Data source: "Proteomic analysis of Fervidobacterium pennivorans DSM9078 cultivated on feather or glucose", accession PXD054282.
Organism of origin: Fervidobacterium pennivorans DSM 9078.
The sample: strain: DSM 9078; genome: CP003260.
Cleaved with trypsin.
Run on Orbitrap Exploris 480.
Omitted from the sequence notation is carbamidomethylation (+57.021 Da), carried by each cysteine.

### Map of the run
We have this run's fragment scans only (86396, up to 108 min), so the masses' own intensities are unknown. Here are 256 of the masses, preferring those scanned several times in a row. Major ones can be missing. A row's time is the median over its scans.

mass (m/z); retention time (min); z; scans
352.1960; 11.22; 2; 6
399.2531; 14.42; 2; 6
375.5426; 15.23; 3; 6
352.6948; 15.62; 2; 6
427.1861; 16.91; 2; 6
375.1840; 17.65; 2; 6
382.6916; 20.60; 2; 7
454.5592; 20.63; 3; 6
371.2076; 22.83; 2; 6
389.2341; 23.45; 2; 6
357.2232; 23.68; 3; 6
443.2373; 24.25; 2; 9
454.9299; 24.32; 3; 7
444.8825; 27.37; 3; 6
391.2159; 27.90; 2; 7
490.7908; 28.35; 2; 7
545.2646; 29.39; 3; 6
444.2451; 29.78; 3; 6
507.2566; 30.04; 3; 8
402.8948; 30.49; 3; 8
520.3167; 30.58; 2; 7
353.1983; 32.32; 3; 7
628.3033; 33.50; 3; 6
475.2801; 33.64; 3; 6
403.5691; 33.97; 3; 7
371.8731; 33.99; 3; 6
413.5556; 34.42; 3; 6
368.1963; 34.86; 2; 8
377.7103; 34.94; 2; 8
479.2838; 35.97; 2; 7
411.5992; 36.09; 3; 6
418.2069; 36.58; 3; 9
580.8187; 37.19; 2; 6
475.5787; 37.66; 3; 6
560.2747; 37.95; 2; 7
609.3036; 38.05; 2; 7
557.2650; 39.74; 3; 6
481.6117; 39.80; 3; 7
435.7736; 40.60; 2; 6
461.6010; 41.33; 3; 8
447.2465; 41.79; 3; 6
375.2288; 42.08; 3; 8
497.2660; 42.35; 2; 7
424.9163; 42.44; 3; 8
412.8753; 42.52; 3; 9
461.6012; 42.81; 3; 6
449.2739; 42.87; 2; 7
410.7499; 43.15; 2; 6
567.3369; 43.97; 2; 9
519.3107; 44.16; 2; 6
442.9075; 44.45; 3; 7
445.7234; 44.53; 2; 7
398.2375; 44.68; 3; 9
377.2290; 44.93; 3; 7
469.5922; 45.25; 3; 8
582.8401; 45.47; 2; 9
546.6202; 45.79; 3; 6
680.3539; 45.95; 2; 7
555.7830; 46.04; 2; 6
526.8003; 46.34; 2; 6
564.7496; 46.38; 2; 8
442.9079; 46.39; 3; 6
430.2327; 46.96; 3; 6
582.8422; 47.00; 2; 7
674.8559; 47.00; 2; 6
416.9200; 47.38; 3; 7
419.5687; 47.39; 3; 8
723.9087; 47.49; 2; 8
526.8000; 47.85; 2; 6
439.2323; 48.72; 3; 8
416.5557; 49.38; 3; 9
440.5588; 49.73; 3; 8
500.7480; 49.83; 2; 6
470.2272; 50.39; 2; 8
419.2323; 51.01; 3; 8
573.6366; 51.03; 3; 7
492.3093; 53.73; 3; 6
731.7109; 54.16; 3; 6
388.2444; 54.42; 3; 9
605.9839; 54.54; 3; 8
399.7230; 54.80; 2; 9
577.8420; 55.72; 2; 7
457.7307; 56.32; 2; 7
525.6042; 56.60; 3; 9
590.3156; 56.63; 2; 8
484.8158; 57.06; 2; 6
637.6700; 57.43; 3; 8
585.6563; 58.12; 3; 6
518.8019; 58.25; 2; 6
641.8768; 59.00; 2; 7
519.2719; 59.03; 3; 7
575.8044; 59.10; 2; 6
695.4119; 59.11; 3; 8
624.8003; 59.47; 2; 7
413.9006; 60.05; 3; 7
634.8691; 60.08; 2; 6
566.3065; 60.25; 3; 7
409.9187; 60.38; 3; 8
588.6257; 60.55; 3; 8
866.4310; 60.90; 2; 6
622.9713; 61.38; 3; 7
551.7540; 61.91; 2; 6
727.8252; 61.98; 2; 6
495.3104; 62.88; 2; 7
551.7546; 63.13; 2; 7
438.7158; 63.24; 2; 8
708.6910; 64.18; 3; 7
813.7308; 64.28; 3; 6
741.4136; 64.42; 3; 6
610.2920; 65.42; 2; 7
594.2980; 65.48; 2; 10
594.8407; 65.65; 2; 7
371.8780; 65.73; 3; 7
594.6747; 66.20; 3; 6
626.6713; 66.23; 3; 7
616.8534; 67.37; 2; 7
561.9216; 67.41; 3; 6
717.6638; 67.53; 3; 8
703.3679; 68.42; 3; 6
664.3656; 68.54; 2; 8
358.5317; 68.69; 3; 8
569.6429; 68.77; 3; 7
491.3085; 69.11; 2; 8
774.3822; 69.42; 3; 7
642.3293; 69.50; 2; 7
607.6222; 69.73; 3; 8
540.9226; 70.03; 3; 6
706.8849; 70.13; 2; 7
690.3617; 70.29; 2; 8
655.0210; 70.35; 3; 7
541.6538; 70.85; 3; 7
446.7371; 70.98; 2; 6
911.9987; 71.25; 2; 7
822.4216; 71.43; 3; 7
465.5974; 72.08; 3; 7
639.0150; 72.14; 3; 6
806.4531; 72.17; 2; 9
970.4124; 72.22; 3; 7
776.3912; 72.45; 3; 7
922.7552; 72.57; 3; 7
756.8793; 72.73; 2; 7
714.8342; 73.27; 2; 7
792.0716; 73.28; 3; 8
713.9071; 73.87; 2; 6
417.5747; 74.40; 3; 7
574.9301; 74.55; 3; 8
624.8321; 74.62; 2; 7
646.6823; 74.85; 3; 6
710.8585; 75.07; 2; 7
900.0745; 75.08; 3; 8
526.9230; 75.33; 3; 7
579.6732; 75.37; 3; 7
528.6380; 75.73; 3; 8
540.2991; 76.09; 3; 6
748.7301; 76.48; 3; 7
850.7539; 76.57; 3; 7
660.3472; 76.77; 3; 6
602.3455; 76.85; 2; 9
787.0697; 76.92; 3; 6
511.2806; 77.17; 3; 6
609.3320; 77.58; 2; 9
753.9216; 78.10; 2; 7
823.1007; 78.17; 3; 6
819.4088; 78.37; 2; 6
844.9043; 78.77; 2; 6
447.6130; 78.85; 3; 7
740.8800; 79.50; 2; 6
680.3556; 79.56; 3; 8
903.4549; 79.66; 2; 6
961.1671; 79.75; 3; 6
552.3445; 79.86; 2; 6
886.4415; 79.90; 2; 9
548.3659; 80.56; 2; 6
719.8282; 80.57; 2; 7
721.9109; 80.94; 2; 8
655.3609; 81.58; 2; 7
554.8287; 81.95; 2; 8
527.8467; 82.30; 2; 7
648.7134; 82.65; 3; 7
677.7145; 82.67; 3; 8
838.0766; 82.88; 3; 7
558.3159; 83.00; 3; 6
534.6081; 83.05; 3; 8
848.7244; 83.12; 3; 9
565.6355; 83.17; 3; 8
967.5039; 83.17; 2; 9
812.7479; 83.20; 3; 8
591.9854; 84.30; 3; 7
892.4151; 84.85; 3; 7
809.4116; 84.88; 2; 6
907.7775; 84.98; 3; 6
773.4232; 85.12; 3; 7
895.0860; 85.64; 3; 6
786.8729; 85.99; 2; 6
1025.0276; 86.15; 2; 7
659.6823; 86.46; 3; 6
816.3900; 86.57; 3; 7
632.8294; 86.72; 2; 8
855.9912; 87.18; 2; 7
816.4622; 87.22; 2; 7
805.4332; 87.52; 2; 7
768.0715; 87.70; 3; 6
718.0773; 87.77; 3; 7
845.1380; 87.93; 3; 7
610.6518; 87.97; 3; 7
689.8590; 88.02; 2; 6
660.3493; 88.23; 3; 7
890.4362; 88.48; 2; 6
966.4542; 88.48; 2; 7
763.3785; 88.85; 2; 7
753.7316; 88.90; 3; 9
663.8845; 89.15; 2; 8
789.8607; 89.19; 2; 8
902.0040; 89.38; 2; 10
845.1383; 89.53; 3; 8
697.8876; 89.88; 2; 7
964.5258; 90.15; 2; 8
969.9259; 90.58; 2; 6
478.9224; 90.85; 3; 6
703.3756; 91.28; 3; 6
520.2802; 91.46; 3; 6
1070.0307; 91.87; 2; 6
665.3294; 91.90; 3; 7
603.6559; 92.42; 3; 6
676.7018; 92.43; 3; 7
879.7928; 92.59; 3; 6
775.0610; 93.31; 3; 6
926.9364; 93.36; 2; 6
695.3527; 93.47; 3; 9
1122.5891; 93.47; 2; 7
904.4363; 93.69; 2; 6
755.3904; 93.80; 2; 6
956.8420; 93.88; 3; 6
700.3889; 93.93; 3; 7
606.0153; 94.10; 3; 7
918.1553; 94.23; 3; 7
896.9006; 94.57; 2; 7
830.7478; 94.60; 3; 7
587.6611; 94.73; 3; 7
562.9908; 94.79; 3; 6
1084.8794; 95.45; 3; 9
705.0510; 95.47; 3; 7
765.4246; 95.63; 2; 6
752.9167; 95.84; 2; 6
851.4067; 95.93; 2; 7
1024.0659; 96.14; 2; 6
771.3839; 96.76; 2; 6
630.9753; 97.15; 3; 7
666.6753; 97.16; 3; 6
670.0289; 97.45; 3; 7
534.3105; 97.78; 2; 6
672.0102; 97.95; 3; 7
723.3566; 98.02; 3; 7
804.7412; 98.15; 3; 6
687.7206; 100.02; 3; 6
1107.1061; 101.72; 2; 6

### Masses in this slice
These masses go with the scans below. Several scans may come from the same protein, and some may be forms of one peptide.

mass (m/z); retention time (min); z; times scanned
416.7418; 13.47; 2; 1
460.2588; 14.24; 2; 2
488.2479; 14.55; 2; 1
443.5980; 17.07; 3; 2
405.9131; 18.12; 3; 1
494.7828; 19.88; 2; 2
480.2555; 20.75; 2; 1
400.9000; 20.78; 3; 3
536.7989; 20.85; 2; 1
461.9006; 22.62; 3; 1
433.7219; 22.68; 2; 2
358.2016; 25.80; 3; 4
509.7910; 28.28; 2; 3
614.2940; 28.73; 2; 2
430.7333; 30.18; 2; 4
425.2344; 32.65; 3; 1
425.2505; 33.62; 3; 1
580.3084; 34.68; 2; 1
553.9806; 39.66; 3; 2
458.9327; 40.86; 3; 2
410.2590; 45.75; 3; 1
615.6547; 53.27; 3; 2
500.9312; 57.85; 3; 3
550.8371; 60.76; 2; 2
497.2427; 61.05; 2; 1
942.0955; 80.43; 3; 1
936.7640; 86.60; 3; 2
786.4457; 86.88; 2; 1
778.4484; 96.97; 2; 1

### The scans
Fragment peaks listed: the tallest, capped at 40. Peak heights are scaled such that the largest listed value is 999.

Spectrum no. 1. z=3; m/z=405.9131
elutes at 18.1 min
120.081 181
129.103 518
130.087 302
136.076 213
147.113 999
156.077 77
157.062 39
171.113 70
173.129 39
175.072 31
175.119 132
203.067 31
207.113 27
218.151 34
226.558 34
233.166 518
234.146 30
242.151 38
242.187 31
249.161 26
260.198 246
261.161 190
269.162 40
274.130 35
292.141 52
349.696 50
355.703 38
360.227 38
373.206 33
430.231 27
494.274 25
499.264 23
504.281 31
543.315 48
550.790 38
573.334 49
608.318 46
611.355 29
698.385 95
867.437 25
Likeliest peptide: VKKTWNVAAAK (confidence 50%); else none of these (confidence 50%)
Peak labels:
- y1, 147.11
- y2, 218.15
- y4, 360.23
- y6, 573.33
- y1-H2O, 129.10
- y1-NH3, 130.09
- internal VAA, 242.15

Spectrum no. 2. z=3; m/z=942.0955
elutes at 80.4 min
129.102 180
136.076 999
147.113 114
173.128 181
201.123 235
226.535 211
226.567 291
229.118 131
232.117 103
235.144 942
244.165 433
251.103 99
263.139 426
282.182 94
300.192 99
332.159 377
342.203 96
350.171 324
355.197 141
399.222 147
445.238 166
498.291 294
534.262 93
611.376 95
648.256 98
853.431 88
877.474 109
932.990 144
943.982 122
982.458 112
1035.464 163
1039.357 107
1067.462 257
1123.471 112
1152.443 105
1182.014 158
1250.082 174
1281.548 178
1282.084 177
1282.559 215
Likeliest peptide: VYSIVEPLAHDYGVELDM[Oxidation]ECDEPK (confidence 90%)
Peak labels:
- y1, 147.11
- y2, 244.17
- y5, 648.26
- y8, 1039.36
- y9, 1152.44
- y18^2+, 1067.46
- y22^2+, 1281.55
- b2, 263.14
- b3, 350.17
- y1-H2O, 129.10
- y3-H2O, 355.20
- y18-CH4SO^2+, 1035.46
- y19-NH3^2+, 1123.47
- b3-H2O, 332.16
- b4-H2O, 445.24
- a2, 235.14
- internal SI-CO, 173.13
- internal SI, 201.12
- internal VE, 229.12
- internal YS, 251.10
- internal PLA, 282.18
- internal SIV, 300.19
- internal IVE, 342.20
- internal GVEL, 399.22
- imm(Y), 136.08

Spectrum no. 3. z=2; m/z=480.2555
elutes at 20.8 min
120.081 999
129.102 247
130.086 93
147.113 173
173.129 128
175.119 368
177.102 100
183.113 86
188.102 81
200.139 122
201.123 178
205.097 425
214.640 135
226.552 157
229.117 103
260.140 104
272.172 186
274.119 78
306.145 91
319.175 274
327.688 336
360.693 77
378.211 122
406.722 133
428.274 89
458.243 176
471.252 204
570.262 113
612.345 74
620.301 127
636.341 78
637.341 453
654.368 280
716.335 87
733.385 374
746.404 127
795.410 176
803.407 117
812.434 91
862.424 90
Likeliest peptide: FGTPERPR (confidence 99%)
Peak labels:
- y1, 175.12
- y2, 272.17
- y3, 428.27
- y5, 654.37
- y5^2+, 327.69
- y6^2+, 378.21
- y7, 812.43
- y7^2+, 406.72
- b2, 205.10
- b3, 306.15
- y5-NH3, 637.34
- y5-NH3^2+, 319.18
- y7-NH3, 795.41
- a2, 177.10
- prec-H2O^2+, 471.25
- imm(F), 120.08

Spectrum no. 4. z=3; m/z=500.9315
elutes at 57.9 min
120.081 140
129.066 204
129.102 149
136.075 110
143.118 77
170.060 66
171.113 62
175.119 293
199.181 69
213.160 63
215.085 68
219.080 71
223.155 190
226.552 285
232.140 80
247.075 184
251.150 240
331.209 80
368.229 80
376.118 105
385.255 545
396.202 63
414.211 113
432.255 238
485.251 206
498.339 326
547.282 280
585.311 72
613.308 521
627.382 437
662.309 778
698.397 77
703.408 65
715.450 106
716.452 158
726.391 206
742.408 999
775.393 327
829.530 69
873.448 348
Likeliest peptide: HIYAQIIDDTVGR (confidence 99%)
Peak labels:
- y1, 175.12
- y2, 232.14
- y3, 331.21
- y4, 432.26
- y5, 547.28
- y6, 662.31
- y7, 775.39
- b2, 251.15
- b3, 414.21
- b4, 485.25
- b5, 613.31
- b6, 726.39
- b3-H2O, 396.20
- a2, 223.16
- a5, 585.31
- a6, 698.40
- imm(Y), 136.08
Likely also present: GAMDELPIR [z=2] - b2 129.07, y3 385.26, y4 498.34, y5 627.38, y6 742.41, y7 873.45

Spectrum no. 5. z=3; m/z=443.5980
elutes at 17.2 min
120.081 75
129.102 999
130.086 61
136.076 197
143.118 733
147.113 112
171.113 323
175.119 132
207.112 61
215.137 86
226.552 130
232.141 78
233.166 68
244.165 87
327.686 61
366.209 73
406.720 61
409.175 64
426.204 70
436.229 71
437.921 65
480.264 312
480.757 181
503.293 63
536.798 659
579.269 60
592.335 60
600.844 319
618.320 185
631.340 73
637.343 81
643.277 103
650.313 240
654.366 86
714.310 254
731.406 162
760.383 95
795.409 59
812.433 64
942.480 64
Relative to scan 3, this peptide measures about 369.28 Da heavier. Recurring here: that scan's y1, y5, y5^2+, y7 and y7^2+.
Likeliest peptide: KKIFGTPERPR (confidence 99%)
Peak labels:
- y1, 175.12
- y5, 654.37
- y5^2+, 327.69
- y7, 812.43
- y7^2+, 406.72
- y9^2+, 536.80
- y10^2+, 600.84
- b2^2+, 129.10
- y5-NH3, 637.34
- y7-NH3, 795.41
- y8-NH3, 942.48
- y10-NH3^2+, 592.34
- prec-NH3^3+, 437.92
- imm(F), 120.08

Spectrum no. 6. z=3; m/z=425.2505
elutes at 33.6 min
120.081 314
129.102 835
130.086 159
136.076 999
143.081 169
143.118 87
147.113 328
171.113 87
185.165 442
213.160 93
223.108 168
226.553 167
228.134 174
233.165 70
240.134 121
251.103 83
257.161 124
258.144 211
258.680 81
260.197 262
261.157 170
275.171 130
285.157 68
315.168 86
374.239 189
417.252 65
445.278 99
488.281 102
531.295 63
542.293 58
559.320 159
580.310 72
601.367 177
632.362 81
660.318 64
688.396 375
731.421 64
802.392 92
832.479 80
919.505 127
Likeliest peptide: LVAASTVEKDIK (confidence 99%)
Peak labels:
- y1, 147.11
- y2, 260.20
- y5, 632.36
- y7, 832.48
- y8, 919.51
- y10^2+, 531.30
- b2, 213.16
- y1-H2O, 129.10
- y1-NH3, 130.09
- a2, 185.17

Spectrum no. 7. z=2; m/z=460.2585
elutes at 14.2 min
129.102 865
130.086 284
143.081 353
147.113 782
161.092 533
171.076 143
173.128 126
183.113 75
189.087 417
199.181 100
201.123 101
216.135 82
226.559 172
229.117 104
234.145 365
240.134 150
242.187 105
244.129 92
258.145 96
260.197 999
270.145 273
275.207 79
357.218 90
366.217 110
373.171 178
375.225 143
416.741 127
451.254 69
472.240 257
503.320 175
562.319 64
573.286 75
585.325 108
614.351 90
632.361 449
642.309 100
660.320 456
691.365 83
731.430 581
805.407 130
Against scan 6, this peptide measures about 354.23 Da lighter. Shared peaks include that scan's y1, y2 and y5.
Likeliest peptide: STVEKDIK (confidence 99%)
Peak labels:
- y1, 147.11
- y2, 260.20
- y3, 375.23
- y4, 503.32
- y5, 632.36
- y6, 731.43
- y6^2+, 366.22
- y7^2+, 416.74
- b2, 189.09
- b6, 660.32
- y1-H2O, 129.10
- y1-NH3, 130.09
- y2-H2O, 242.19
- y5-H2O, 614.35
- b2-H2O, 171.08
- b3-H2O, 270.15
- b6-H2O, 642.31
- a2, 161.09
- prec-H2O^2+, 451.25
- internal TV-CO, 173.13
- internal TV-H2O, 183.11
- internal TV, 201.12
- internal KD-CO, 216.14
- internal VE, 229.12
- internal EK-H2O, 240.13
- internal KD, 244.13
- internal EK, 258.15
- internal EKD, 373.17
- internal VEKD, 472.24

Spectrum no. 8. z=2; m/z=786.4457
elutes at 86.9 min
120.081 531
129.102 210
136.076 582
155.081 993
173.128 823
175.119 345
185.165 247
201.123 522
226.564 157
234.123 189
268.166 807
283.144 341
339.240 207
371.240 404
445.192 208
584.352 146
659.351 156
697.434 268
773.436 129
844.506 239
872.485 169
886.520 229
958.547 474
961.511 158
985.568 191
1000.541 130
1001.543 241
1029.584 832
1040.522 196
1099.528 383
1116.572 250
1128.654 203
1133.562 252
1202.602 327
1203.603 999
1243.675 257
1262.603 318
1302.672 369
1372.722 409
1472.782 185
Likeliest peptide: LVQM[Oxidation]VLNLVDNAVK (confidence 60%); else none of these (confidence 40%)
Peak labels:
- y8, 872.49
- y9, 985.57
- y1-H2O, 129.10
- a2, 185.17
Likely also present: TVEDVANFLNVPVR [z=2] - y1 175.12, b2 201.12, y3 371.24, b4 445.19, y5 584.35, y6 697.43, y7 844.51, y8 958.55, y9 1029.58, y10 1128.65, b11 1202.60, y11 1243.68, y12 1372.72

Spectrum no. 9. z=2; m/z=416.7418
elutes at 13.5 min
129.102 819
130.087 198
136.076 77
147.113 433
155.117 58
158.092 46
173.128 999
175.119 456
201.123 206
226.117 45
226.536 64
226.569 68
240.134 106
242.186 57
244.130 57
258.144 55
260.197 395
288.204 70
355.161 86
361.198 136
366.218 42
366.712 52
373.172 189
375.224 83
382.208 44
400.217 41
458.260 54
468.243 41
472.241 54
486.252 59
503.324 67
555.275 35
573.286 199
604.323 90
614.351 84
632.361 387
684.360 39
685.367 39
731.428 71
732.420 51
Against scan 7, this peptide measures about 87.03 Da lighter. The peaks in common include scan 7's y1, y2, y3, y4, y5, y6 and y6^2+. Shifted by that mass: scan 7's b6 to 573.29 (b5 here).
Likeliest peptide: TVEKDIK (confidence 99%)
Peak labels:
- y1, 147.11
- y2, 260.20
- y3, 375.22
- y4, 503.32
- y5, 632.36
- y6, 731.43
- y6^2+, 366.22
- b2, 201.12
- b4, 458.26
- b5, 573.29
- y1-H2O, 129.10
- y1-NH3, 130.09
- y2-H2O, 242.19
- y5-H2O, 614.35
- b5-H2O, 555.28
- a2, 173.13
- internal EK-H2O, 240.13
- internal KD, 244.13
- internal EK, 258.14
- internal EKD-H2O, 355.16
- internal EKD, 373.17
- internal VEKD, 472.24
- internal EKDI, 486.25

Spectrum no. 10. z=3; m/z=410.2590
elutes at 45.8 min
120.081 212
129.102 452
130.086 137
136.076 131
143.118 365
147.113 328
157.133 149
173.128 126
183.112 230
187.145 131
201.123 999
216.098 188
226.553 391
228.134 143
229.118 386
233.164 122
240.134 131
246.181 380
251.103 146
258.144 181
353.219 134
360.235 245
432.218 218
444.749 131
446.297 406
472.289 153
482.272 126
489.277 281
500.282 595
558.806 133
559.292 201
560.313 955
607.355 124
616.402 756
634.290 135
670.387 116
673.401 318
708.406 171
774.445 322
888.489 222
Likeliest peptide: KVGGTGLGLSIVK (confidence 99%)
Peak labels:
- y1, 147.11
- y2, 246.18
- y4, 446.30
- y6, 616.40
- b6, 500.28
- b8, 670.39
- y1-H2O, 129.10
- y1-NH3, 130.09
- b6-H2O, 482.27
- a6, 472.29
- internal GGT, 216.10
- internal GLG, 228.13
- internal GLS-H2O, 240.13
- internal GLS, 258.14
Likely also present: LDLNTLAEGRK [z=3] - b2 229.12, y3 360.24, y4 489.28, y5 560.31, y6 673.40, y7 774.45, y8 888.49

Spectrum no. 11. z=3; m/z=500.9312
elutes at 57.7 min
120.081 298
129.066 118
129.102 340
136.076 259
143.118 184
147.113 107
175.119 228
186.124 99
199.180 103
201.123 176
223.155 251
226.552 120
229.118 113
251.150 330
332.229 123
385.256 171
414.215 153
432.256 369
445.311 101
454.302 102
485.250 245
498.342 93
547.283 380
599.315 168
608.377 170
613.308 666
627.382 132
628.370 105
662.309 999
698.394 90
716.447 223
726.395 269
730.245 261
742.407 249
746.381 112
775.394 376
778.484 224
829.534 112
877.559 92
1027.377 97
The same precursor as scan 4 and at about the same time. Recurring here: that scan's b4, b5, b6, y1, y4, y5, y6 and y7.
Likeliest peptide: HIYAQIIDDTVGR (confidence 99%)
Peak labels:
- y1, 175.12
- y4, 432.26
- y5, 547.28
- y6, 662.31
- y7, 775.39
- b2, 251.15
- b3, 414.22
- b4, 485.25
- b5, 613.31
- b6, 726.40
- a2, 223.16
- a6, 698.39
- internal TV, 201.12
- internal ID, 229.12
- imm(Y), 136.08
Likely also present: GAMDELPIR [z=2] - b2 129.07, y3 385.26, y4 498.34, y5 627.38, y6 742.41

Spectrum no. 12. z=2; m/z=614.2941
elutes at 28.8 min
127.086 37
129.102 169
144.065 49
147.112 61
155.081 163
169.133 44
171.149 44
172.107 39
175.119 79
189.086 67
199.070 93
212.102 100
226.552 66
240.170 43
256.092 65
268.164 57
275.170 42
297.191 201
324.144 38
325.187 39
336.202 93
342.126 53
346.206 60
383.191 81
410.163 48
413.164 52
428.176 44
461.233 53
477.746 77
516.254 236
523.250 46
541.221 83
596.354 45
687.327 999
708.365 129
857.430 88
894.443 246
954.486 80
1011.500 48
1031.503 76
Likeliest peptide: DTGPGIPEDAQK (confidence 99%)
Peak labels:
- y1, 147.11
- y2, 275.17
- y3, 346.21
- y4, 461.23
- y6, 687.33
- y8, 857.43
- y9, 954.49
- y9^2+, 477.75
- y10, 1011.50
- b5, 428.18
- y1-H2O, 129.10
- b2-H2O, 199.07
- b3-H2O, 256.09
- b5-H2O, 410.16
- b6-H2O, 523.25
- a2, 189.09
- internal GP-CO, 127.09
- internal GP, 155.08
- internal GPG, 212.10
- internal PGI, 268.16
- internal GPGI, 325.19
- internal PED, 342.13
- internal PEDA, 413.16
- internal PEDAQ, 541.22

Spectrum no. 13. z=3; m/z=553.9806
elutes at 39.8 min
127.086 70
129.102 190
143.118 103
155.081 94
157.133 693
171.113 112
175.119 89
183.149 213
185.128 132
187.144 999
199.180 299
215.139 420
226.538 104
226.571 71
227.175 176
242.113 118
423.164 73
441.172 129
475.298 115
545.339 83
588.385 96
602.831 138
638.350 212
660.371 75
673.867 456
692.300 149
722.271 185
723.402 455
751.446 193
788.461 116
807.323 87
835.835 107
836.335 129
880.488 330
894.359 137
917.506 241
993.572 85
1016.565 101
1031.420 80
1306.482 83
Likeliest peptide: TLVAASTVEKDIKER (confidence 99%)
Peak labels:
- y1, 175.12
- y4, 545.34
- y5, 660.37
- y6, 788.46
- y7, 917.51
- y8, 1016.57
- y10^2+, 602.83
- y11^2+, 638.35
- y12^2+, 673.87
- y13^2+, 723.40
- b2, 215.14
- a2, 187.14
- internal VA-CO, 143.12
- internal VA, 171.11

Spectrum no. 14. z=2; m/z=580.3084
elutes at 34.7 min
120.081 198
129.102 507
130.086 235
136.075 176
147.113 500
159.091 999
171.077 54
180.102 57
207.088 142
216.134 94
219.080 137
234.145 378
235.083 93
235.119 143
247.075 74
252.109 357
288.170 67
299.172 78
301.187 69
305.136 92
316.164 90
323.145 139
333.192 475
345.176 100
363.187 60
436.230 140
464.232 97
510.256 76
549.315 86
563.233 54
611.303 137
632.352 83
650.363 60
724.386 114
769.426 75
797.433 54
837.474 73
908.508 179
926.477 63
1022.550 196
Likeliest peptide: HNAIITFESK (confidence 99%)
Peak labels:
- y1, 147.11
- y2, 234.15
- y3, 363.19
- y4, 510.26
- y5, 611.30
- y6, 724.39
- y7, 837.47
- y8, 908.51
- y9, 1022.55
- b2, 252.11
- b3, 323.15
- b4, 436.23
- b5, 549.32
- b6, 650.36
- b7, 797.43
- b8, 926.48
- y1-H2O, 129.10
- y1-NH3, 130.09
- y2-H2O, 216.13
- y3-H2O, 345.18
- b2-NH3, 235.08
- b3-H2O, 305.14
- b6-H2O, 632.35
- internal NAI, 299.17
- imm(F), 120.08

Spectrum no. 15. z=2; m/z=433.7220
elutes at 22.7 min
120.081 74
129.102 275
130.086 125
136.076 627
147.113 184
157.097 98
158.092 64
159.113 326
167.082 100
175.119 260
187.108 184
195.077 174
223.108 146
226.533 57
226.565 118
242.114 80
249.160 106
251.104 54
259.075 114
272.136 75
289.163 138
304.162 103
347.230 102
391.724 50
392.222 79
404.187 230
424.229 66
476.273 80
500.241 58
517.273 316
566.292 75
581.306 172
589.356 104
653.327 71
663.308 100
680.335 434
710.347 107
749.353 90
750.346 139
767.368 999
Likeliest peptide: VGEGTTFR (confidence 99%)
Peak labels:
- y1, 175.12
- y5, 581.31
- y6, 710.35
- y7, 767.37
- b2, 157.10
- y1-NH3, 158.09
- y7-H2O, 749.35
- y7-NH3, 750.35
- a2, 129.10
- imm(F), 120.08

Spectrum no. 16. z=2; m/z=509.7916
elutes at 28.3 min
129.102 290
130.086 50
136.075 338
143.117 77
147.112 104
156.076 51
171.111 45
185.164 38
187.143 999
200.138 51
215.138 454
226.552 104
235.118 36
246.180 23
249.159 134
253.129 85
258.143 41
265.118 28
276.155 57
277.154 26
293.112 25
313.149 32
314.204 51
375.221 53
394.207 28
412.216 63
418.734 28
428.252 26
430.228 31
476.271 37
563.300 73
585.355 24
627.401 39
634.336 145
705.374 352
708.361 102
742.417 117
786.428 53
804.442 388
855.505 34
Against scan 13, the neutral mass is about 641.35 Da lighter. Recurring here: scan 13's b2. Moved by the same mass: scan 13's y6 to 147.11 (y1 here), y7 to 276.16 (y2 here), y8 to 375.22 (y3 here).
Likeliest peptide: TLVAASTVEK (confidence 99%)
Peak labels:
- y1, 147.11
- y2, 276.16
- y3, 375.22
- y4, 476.27
- y5, 563.30
- y6, 634.34
- y7, 705.37
- y8, 804.44
- b2, 215.14
- b3, 314.20
- y1-H2O, 129.10
- y1-NH3, 130.09
- y2-H2O, 258.14
- y8-H2O, 786.43
- y8-NH3^2+, 394.21
- a2, 187.14
- internal VA-CO, 143.12
- internal VA, 171.11

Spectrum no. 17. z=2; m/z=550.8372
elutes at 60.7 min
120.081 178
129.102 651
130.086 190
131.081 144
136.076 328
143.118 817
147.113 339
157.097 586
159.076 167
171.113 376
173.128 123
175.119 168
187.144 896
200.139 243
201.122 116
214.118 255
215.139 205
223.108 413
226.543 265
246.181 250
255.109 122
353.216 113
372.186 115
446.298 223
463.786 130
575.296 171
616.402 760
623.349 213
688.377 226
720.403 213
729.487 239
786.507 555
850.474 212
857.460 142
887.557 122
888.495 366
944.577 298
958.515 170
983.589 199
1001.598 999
Against scan 10, this peptide measures about 128.10 Da lighter. The peaks in common include that scan's y1, y2, y4 and y6. Moved by the same mass: scan 10's b6 to 372.19 (b5 here).
Likeliest peptide: VGGTGLGLSIVK (confidence 99%)
Peak labels:
- y1, 147.11
- y2, 246.18
- y4, 446.30
- y6, 616.40
- y7, 729.49
- y8, 786.51
- y9, 887.56
- y10, 944.58
- y11, 1001.60
- b2, 157.10
- b3, 214.12
- b5, 372.19
- y1-NH3, 130.09
- y10-H2O^2+, 463.79
- y11-H2O, 983.59
- a2, 129.10
- internal GT-CO, 131.08
- internal GL-CO, 143.12
- internal GT, 159.08
- internal GL, 171.11
- internal LS-CO, 173.13
- internal LS, 201.12

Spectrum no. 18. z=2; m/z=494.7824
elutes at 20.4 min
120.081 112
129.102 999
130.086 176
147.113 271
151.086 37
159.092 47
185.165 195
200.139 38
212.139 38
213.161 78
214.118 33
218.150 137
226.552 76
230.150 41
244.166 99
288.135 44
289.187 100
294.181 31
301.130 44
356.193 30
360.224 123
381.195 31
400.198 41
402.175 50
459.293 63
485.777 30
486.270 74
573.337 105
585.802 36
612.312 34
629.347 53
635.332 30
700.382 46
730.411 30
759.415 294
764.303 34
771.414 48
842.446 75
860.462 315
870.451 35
Likeliest peptide: KTWNVAAAK (confidence 99%)
Peak labels:
- y1, 147.11
- y2, 218.15
- y3, 289.19
- y4, 360.22
- y5, 459.29
- y6, 573.34
- y7, 759.42
- y8, 860.46
- b2, 230.15
- b6, 700.38
- b7, 771.41
- b8, 842.45
- y1-H2O, 129.10
- y1-NH3, 130.09
- y2-H2O, 200.14
- b2-H2O, 212.14
- b5-NH3, 612.31
- prec-H2O^2+, 485.78
- prec-NH3^2+, 486.27
- internal NV, 214.12
- internal TW, 288.14
- internal WN, 301.13
- internal NVAA, 356.19
- internal WNV, 400.20
- internal TWN, 402.18
- imm(W), 159.09

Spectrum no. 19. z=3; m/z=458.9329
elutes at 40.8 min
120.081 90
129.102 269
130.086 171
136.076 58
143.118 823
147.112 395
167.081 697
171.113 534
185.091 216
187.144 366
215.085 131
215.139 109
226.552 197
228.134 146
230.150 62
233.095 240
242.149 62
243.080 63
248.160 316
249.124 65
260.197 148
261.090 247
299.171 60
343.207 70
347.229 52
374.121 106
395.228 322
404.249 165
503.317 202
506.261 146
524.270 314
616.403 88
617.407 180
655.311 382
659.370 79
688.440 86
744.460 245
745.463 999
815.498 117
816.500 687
Against scan 13, this peptide measures about 285.14 Da lighter. Recurring here: scan 13's b2. Moved by the same mass: scan 13's y4 to 260.20 (y2 here), y6 to 503.32 (y4 here).
Likeliest peptide: TLVAASTVEKDIK (confidence 90%)
Peak labels:
- y1, 147.11
- y2, 260.20
- y4, 503.32
- b2, 215.14
- y1-H2O, 129.10
- y1-NH3, 130.09
- a2, 187.14
Likely also present: VAGAIVGSLK [z=2] - b2 171.11, b3 228.13, b4 299.17, y3 347.23, y4 404.25, y6 616.40, y8 744.46, y9 815.50

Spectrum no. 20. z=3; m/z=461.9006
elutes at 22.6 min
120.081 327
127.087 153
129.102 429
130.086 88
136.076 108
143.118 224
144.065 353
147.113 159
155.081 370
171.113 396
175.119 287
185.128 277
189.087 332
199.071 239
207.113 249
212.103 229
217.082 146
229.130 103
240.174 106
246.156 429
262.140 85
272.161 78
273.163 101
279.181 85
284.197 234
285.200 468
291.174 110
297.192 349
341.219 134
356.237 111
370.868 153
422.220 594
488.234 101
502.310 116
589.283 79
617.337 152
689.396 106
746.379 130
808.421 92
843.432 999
Against scan 12, this peptide measures about 156.11 Da heavier. Shifted by that mass: scan 12's y3 to 502.31 (y4 here), y4 to 617.34 (y5 here), y6 to 843.43 (y7 here).
Likeliest peptide: DTGPGIPEDAQKR (confidence 99%)
Peak labels:
- y1, 175.12
- y4, 502.31
- y5, 617.34
- y6, 746.38
- y7, 843.43
- y7^2+, 422.22
- y10^3+, 370.87
- b2, 217.08
- b2-H2O, 199.07
- a2, 189.09
- internal GPG, 212.10

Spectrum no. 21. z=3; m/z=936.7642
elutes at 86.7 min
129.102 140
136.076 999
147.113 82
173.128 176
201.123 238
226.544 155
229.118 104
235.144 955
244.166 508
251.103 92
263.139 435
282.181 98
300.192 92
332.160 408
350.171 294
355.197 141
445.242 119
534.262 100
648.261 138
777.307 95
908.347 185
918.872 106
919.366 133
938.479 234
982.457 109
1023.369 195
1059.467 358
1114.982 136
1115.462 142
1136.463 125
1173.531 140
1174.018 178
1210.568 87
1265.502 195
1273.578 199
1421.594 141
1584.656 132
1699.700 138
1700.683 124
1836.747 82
Compared with scan 2, this peptide measures about 15.99 Da lighter. The peaks in common include scan 2's b2, b3, y1, y2 and y5. Shifted by that mass, divided by the ion's charge: that scan's y8 to 1023.37, y9 to 1136.46, y18^2+ to 1059.47, y22^2+ to 1273.58.
Likeliest peptide: VYSIVEPLAHDYGVELDMECDEPK (confidence 99%)
Peak labels:
- y1, 147.11
- y2, 244.17
- y5, 648.26
- y6, 777.31
- y7, 908.35
- y8, 1023.37
- y9, 1136.46
- y10, 1265.50
- y12, 1421.59
- y13, 1584.66
- y14, 1699.70
- y15, 1836.75
- y15^2+, 918.87
- y18^2+, 1059.47
- y20^2+, 1173.53
- y22^2+, 1273.58
- b2, 263.14
- b3, 350.17
- y1-H2O, 129.10
- y3-H2O, 355.20
- y19-H2O^2+, 1114.98
- y19-NH3^2+, 1115.46
- b3-H2O, 332.16
- b4-H2O, 445.24
- a2, 235.14
- internal SI-CO, 173.13
- internal SI, 201.12
- internal VE, 229.12
- internal YS, 251.10
- internal PLA, 282.18
- internal SIV, 300.19
- imm(Y), 136.08
- y15^2+ M+1, 919.37

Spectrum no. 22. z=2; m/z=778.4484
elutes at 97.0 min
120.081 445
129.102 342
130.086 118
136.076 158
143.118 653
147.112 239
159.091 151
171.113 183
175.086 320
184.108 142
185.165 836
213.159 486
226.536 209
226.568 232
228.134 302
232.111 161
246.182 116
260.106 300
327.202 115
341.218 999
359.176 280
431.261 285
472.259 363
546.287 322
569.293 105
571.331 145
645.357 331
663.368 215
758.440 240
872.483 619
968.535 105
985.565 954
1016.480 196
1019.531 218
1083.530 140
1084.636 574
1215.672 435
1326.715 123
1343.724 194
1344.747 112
Likeliest peptide: LVQMVLNLVDNAVK (confidence 99%)
Peak labels:
- y1, 147.11
- y2, 246.18
- y4, 431.26
- y5, 546.29
- y6, 645.36
- y7, 758.44
- y8, 872.48
- y9, 985.57
- y10, 1084.64
- y11, 1215.67
- y12, 1343.72
- b2, 213.16
- b3, 341.22
- b4, 472.26
- b5, 571.33
- y1-H2O, 129.10
- y1-NH3, 130.09
- y9-NH3, 968.54
- y12-NH3, 1326.72
- y12-H2O^2+, 663.37
- a2, 185.17
- internal AV-CO, 143.12
- internal AV, 171.11
- internal VQ, 228.13
- internal QM-CO, 232.11
- internal QM, 260.11
- internal VLN, 327.20
- internal VQM, 359.18

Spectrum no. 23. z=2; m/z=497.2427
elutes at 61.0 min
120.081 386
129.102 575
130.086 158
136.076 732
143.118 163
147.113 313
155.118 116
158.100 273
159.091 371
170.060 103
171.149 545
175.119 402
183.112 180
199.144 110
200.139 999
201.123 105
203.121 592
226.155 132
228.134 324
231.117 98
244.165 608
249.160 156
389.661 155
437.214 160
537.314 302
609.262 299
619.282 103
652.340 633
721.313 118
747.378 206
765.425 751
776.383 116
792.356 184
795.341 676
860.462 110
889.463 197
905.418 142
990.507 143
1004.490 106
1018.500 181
Likeliest peptide: VVWGDFDR (confidence 70%); else none of these (confidence 30%)
Peak labels:
- y1, 175.12
- y3, 437.21
- y5, 609.26
- y6, 795.34
- b2, 199.14
- y6-NH3^2+, 389.66
- a2, 171.15
- imm(F), 120.08
- imm(W), 159.09

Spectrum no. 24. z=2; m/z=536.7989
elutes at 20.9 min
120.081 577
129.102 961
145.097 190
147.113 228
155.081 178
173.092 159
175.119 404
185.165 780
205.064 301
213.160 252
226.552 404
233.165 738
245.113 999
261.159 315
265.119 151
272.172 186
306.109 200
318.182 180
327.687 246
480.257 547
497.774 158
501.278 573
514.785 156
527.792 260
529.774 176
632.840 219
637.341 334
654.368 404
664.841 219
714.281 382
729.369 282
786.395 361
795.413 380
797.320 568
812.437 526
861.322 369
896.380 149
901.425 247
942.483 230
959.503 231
Against scan 3, this peptide measures about 113.09 Da heavier. Shared peaks include scan 3's y1, y2, y5, y5^2+ and y7. Shifted by that mass: scan 3's b2 to 318.18 (b3 here).
Likeliest peptide: IFGTPERPR (confidence 99%)
Peak labels:
- y1, 175.12
- y2, 272.17
- y5, 654.37
- y5^2+, 327.69
- y7, 812.44
- y8, 959.50
- y8^2+, 480.26
- b2, 261.16
- b3, 318.18
- y5-NH3, 637.34
- y7-NH3, 795.41
- y8-NH3, 942.48
- a2, 233.17
- prec-H2O^2+, 527.79
- imm(F), 120.08

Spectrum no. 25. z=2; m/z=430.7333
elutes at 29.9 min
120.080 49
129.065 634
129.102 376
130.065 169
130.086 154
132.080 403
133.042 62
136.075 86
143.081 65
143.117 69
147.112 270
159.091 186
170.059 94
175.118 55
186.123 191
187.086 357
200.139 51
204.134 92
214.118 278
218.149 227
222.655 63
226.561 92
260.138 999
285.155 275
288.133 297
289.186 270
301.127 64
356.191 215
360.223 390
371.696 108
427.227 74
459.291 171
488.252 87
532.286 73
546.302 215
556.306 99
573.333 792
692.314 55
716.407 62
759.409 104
Against scan 18, the neutral mass is about 128.10 Da lighter. Recurring here: that scan's y1, y2, y3, y4, y5, y6 and y7.
Likeliest peptide: TWNVAAAK (confidence 99%)
Peak labels:
- y1, 147.11
- y2, 218.15
- y3, 289.19
- y4, 360.22
- y5, 459.29
- y6, 573.33
- y7, 759.41
- b2, 288.13
- y1-H2O, 129.10
- y1-NH3, 130.09
- y2-H2O, 200.14
- y6-NH3, 556.31
- y7-NH3^2+, 371.70
- a2, 260.14
- internal AA, 143.08
- internal NV-CO, 186.12
- internal NV, 214.12
- internal NVA, 285.16
- internal WN, 301.13
- internal NVAA, 356.19
- imm(W), 159.09

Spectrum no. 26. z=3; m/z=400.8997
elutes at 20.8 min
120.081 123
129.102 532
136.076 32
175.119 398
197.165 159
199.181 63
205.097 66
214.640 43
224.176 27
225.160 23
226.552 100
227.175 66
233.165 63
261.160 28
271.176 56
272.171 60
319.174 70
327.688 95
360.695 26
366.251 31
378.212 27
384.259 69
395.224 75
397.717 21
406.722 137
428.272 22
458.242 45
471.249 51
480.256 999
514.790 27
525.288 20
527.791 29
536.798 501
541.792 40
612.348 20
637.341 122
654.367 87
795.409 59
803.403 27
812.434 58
Compared with scan 24, this peptide measures about 128.09 Da heavier. Recurring here: that scan's y1, y2, y5, y5^2+, y7 and y8^2+.
Likeliest peptide: KIFGTPERPR (confidence 99%)
Peak labels:
- y1, 175.12
- y2, 272.17
- y3, 428.27
- y3^2+, 214.64
- y5, 654.37
- y5^2+, 327.69
- y6^2+, 378.21
- y7, 812.43
- y7^2+, 406.72
- y8^2+, 480.26
- y9^2+, 536.80
- y5-NH3, 637.34
- y5-NH3^2+, 319.17
- y7-NH3, 795.41
- y7-H2O^2+, 397.72
- y8-H2O^2+, 471.25
- y9-H2O^2+, 527.79
- b2-H2O, 224.18
- b2-NH3, 225.16
- prec-NH3^3+, 395.22
- internal FG, 205.10
- internal IF-CO, 233.17
- internal IF, 261.16
- imm(F), 120.08

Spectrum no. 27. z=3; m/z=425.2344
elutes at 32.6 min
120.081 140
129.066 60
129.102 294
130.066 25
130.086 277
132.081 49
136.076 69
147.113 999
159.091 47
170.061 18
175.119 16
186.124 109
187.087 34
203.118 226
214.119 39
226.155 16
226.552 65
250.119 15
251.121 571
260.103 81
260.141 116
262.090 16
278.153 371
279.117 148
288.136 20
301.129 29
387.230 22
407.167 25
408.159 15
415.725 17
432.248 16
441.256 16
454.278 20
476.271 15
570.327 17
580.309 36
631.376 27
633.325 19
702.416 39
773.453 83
Relative to scan 25, this peptide measures about 413.23 Da heavier. Shared peaks include that scan's b2 and y1. Shifted by that mass: scan 25's y2 to 631.38 (y6 here), y3 to 702.42 (y7 here), y4 to 773.45 (y8 here).
Likeliest peptide: TWNVAAAKEVGK (confidence 99%)
Peak labels:
- y1, 147.11
- y4, 432.25
- y6, 631.38
- y7, 702.42
- y8, 773.45
- y8^2+, 387.23
- b2, 288.14
- y1-H2O, 129.10
- y1-NH3, 130.09
- y2-H2O, 186.12
- a2, 260.14
- internal AAA, 214.12
- imm(W), 159.09

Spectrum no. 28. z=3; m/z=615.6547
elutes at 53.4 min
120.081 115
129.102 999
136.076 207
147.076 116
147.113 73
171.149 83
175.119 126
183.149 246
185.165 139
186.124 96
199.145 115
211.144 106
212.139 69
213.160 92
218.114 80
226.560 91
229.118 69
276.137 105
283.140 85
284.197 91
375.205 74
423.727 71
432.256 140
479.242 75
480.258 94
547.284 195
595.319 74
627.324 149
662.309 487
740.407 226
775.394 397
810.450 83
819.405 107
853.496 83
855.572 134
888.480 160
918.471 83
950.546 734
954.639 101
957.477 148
Against scan 4, the neutral mass is about 344.17 Da heavier. Shared peaks include that scan's y1, y4, y5, y6 and y7. Shifted by that mass: scan 4's b2 to 595.32 (b5 here), b5 to 957.48 (b8 here).
Likeliest peptide: SEKHIYAQIIDDTVGR (confidence 90%)
Peak labels:
- y1, 175.12
- y4, 432.26
- y5, 547.28
- y6, 662.31
- y7, 775.39
- y8, 888.48
- b5, 595.32
- b8, 957.48
- b8^2+, 479.24
- imm(Y), 136.08
Likely also present: KVVEAANGKPILFFSAR [z=3] - y4 480.26, y5 627.32, y6 740.41, y7 853.50, y8 950.55

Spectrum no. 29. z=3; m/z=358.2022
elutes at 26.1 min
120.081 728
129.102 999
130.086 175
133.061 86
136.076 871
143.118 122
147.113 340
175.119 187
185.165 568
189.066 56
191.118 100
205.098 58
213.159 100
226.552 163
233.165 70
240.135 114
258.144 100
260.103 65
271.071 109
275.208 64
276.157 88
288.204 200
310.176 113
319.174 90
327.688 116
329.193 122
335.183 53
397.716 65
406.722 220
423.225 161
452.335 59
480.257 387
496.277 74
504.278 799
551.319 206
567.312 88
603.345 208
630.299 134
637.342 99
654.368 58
Same neutral mass as scan 24, at another charge, but 5 min later. Shared peaks include scan 24's y1, y5, y5^2+ and y8^2+.
Likeliest peptide: IFGTPERPR (confidence 98%)
Peak labels:
- y1, 175.12
- y5, 654.37
- y5^2+, 327.69
- y7^2+, 406.72
- y8^2+, 480.26
- y5-NH3, 637.34
- y5-NH3^2+, 319.17
- y7-H2O^2+, 397.72
- a2, 233.17
- imm(F), 120.08

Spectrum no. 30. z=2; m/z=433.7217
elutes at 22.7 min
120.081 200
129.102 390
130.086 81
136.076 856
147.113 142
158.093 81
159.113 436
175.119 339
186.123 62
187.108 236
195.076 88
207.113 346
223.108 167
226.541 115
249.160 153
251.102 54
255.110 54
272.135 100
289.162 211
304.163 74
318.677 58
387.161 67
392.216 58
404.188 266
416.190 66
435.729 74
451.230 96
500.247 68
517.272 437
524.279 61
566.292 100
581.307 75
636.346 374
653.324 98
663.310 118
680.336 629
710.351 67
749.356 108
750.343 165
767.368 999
The same precursor as scan 15 and at about the same time. The peaks in common include that scan's y1, y5, y6 and y7.
Likeliest peptide: VGEGTTFR (confidence 99%)
Peak labels:
- y1, 175.12
- y4, 524.28
- y5, 581.31
- y6, 710.35
- y7, 767.37
- y1-NH3, 158.09
- y7-H2O, 749.36
- y7-NH3, 750.34
- a2, 129.10
- imm(F), 120.08

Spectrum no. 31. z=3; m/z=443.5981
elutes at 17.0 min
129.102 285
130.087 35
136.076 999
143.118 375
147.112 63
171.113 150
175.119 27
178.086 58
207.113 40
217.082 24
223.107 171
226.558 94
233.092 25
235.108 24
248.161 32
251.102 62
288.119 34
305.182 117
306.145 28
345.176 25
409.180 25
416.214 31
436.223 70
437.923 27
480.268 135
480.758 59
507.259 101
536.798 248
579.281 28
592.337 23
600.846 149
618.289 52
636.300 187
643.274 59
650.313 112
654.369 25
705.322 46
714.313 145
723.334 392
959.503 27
Same precursor as scan 5 and at about the same time. Shared peaks include scan 5's b2^2+, y1, y5, y9^2+ and y10^2+.
Likeliest peptide: KKIFGTPERPR (confidence 99%)
Peak labels:
- y1, 175.12
- y5, 654.37
- y8, 959.50
- y9^2+, 536.80
- y10^2+, 600.85
- b2^2+, 129.10
- y10-NH3^2+, 592.34
- prec-NH3^3+, 437.92
Likely also present: YSEAMGTK [z=2] - y1 147.11, y2 248.16, b2 251.10, y3 305.18, y4 436.22, y5 507.26, y6 636.30, y7 723.33

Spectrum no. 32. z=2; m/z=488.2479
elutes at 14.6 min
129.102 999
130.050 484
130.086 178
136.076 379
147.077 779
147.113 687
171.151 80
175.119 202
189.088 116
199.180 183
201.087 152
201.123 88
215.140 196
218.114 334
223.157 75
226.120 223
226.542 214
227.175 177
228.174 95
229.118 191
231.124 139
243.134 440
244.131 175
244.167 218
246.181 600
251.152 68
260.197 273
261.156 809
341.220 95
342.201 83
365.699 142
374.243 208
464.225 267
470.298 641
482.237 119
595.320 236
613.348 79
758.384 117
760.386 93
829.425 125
Likeliest peptide: SEKHIYAQ (confidence 98%)
Peak labels:
- y1, 147.08
- y2, 218.11
- b4, 482.24
- b5, 595.32
- b6, 758.38
- b7, 829.43
- y1-NH3, 130.05
- y2-NH3, 201.09
- b4-H2O, 464.23
- a2, 189.09
- imm(Y), 136.08

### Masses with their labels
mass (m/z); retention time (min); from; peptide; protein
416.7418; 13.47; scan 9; TVEKDIK; rplR
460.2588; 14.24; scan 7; STVEKDIK; rplR
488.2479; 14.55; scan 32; SEKHIYAQ; rplR
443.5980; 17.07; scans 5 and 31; KKIFGTPERPR; rplR
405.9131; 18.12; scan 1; VKKTWNVAAAK (only a guess); rplR, if the peptide is right
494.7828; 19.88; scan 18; KTWNVAAAK; rplR
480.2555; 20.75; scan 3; FGTPERPR; rplR
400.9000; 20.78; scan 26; KIFGTPERPR; rplR
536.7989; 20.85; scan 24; IFGTPERPR; rplR
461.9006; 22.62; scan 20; DTGPGIPEDAQKR; histidine kinase (H9U9Q0)
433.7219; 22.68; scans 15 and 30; VGEGTTFR; histidine kinase (H9U9Q0)
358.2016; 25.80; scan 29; IFGTPERPR; rplR
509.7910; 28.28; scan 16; TLVAASTVEK; rplR
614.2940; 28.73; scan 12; DTGPGIPEDAQK; histidine kinase (H9U9Q0)
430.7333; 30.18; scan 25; TWNVAAAK; rplR
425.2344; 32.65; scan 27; TWNVAAAKEVGK; rplR
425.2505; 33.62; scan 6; LVAASTVEKDIK; rplR
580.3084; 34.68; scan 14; HNAIITFESK; histidine kinase (H9U9Q0)
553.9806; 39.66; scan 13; TLVAASTVEKDIKER; rplR
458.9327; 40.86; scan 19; TLVAASTVEKDIK; rplR
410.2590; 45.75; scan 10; KVGGTGLGLSIVK; histidine kinase (H9U9Q0)
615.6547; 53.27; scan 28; SEKHIYAQIIDDTVGR; rplR
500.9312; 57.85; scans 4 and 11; HIYAQIIDDTVGR; rplR
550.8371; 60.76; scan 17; VGGTGLGLSIVK; histidine kinase (H9U9Q0)
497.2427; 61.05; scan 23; VVWGDFDR (uncertain); histidine kinase (H9U9Q0), if the peptide is right
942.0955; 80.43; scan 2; VYSIVEPLAHDYGVELDM[Oxidation]ECDEPK; histidine kinase (H9U9Q0)
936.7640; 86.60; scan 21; VYSIVEPLAHDYGVELDMECDEPK; histidine kinase (H9U9Q0)
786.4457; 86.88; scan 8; LVQM[Oxidation]VLNLVDNAVK (uncertain); histidine kinase (H9U9Q0), if the peptide is right
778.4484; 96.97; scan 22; LVQMVLNLVDNAVK; histidine kinase (H9U9Q0)

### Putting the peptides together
- Scans 2, 10, 12, 14, 15, 17, 20, 21, 22 and 30: 8 peptides of histidine kinase (Ferpe_0081, H9U9Q0). These scans cover residues 271-294, 303-316, 345-357, 372-384 and 390-407 of its 429 residues. Scans 8 and 23 may belong here too.
- Scans 3, 4, 5, 6, 7, 9, 11, 13, 16, 18, 19, 24, 25, 26, 27, 28, 29, 31 and 32: 16 peptides of Large ribosomal subunit protein uL18 (rplR, H9UD81). These scans cover residues 20-30, 36-66 and 69-81 of its 122 residues. Scan 1 may belong here too.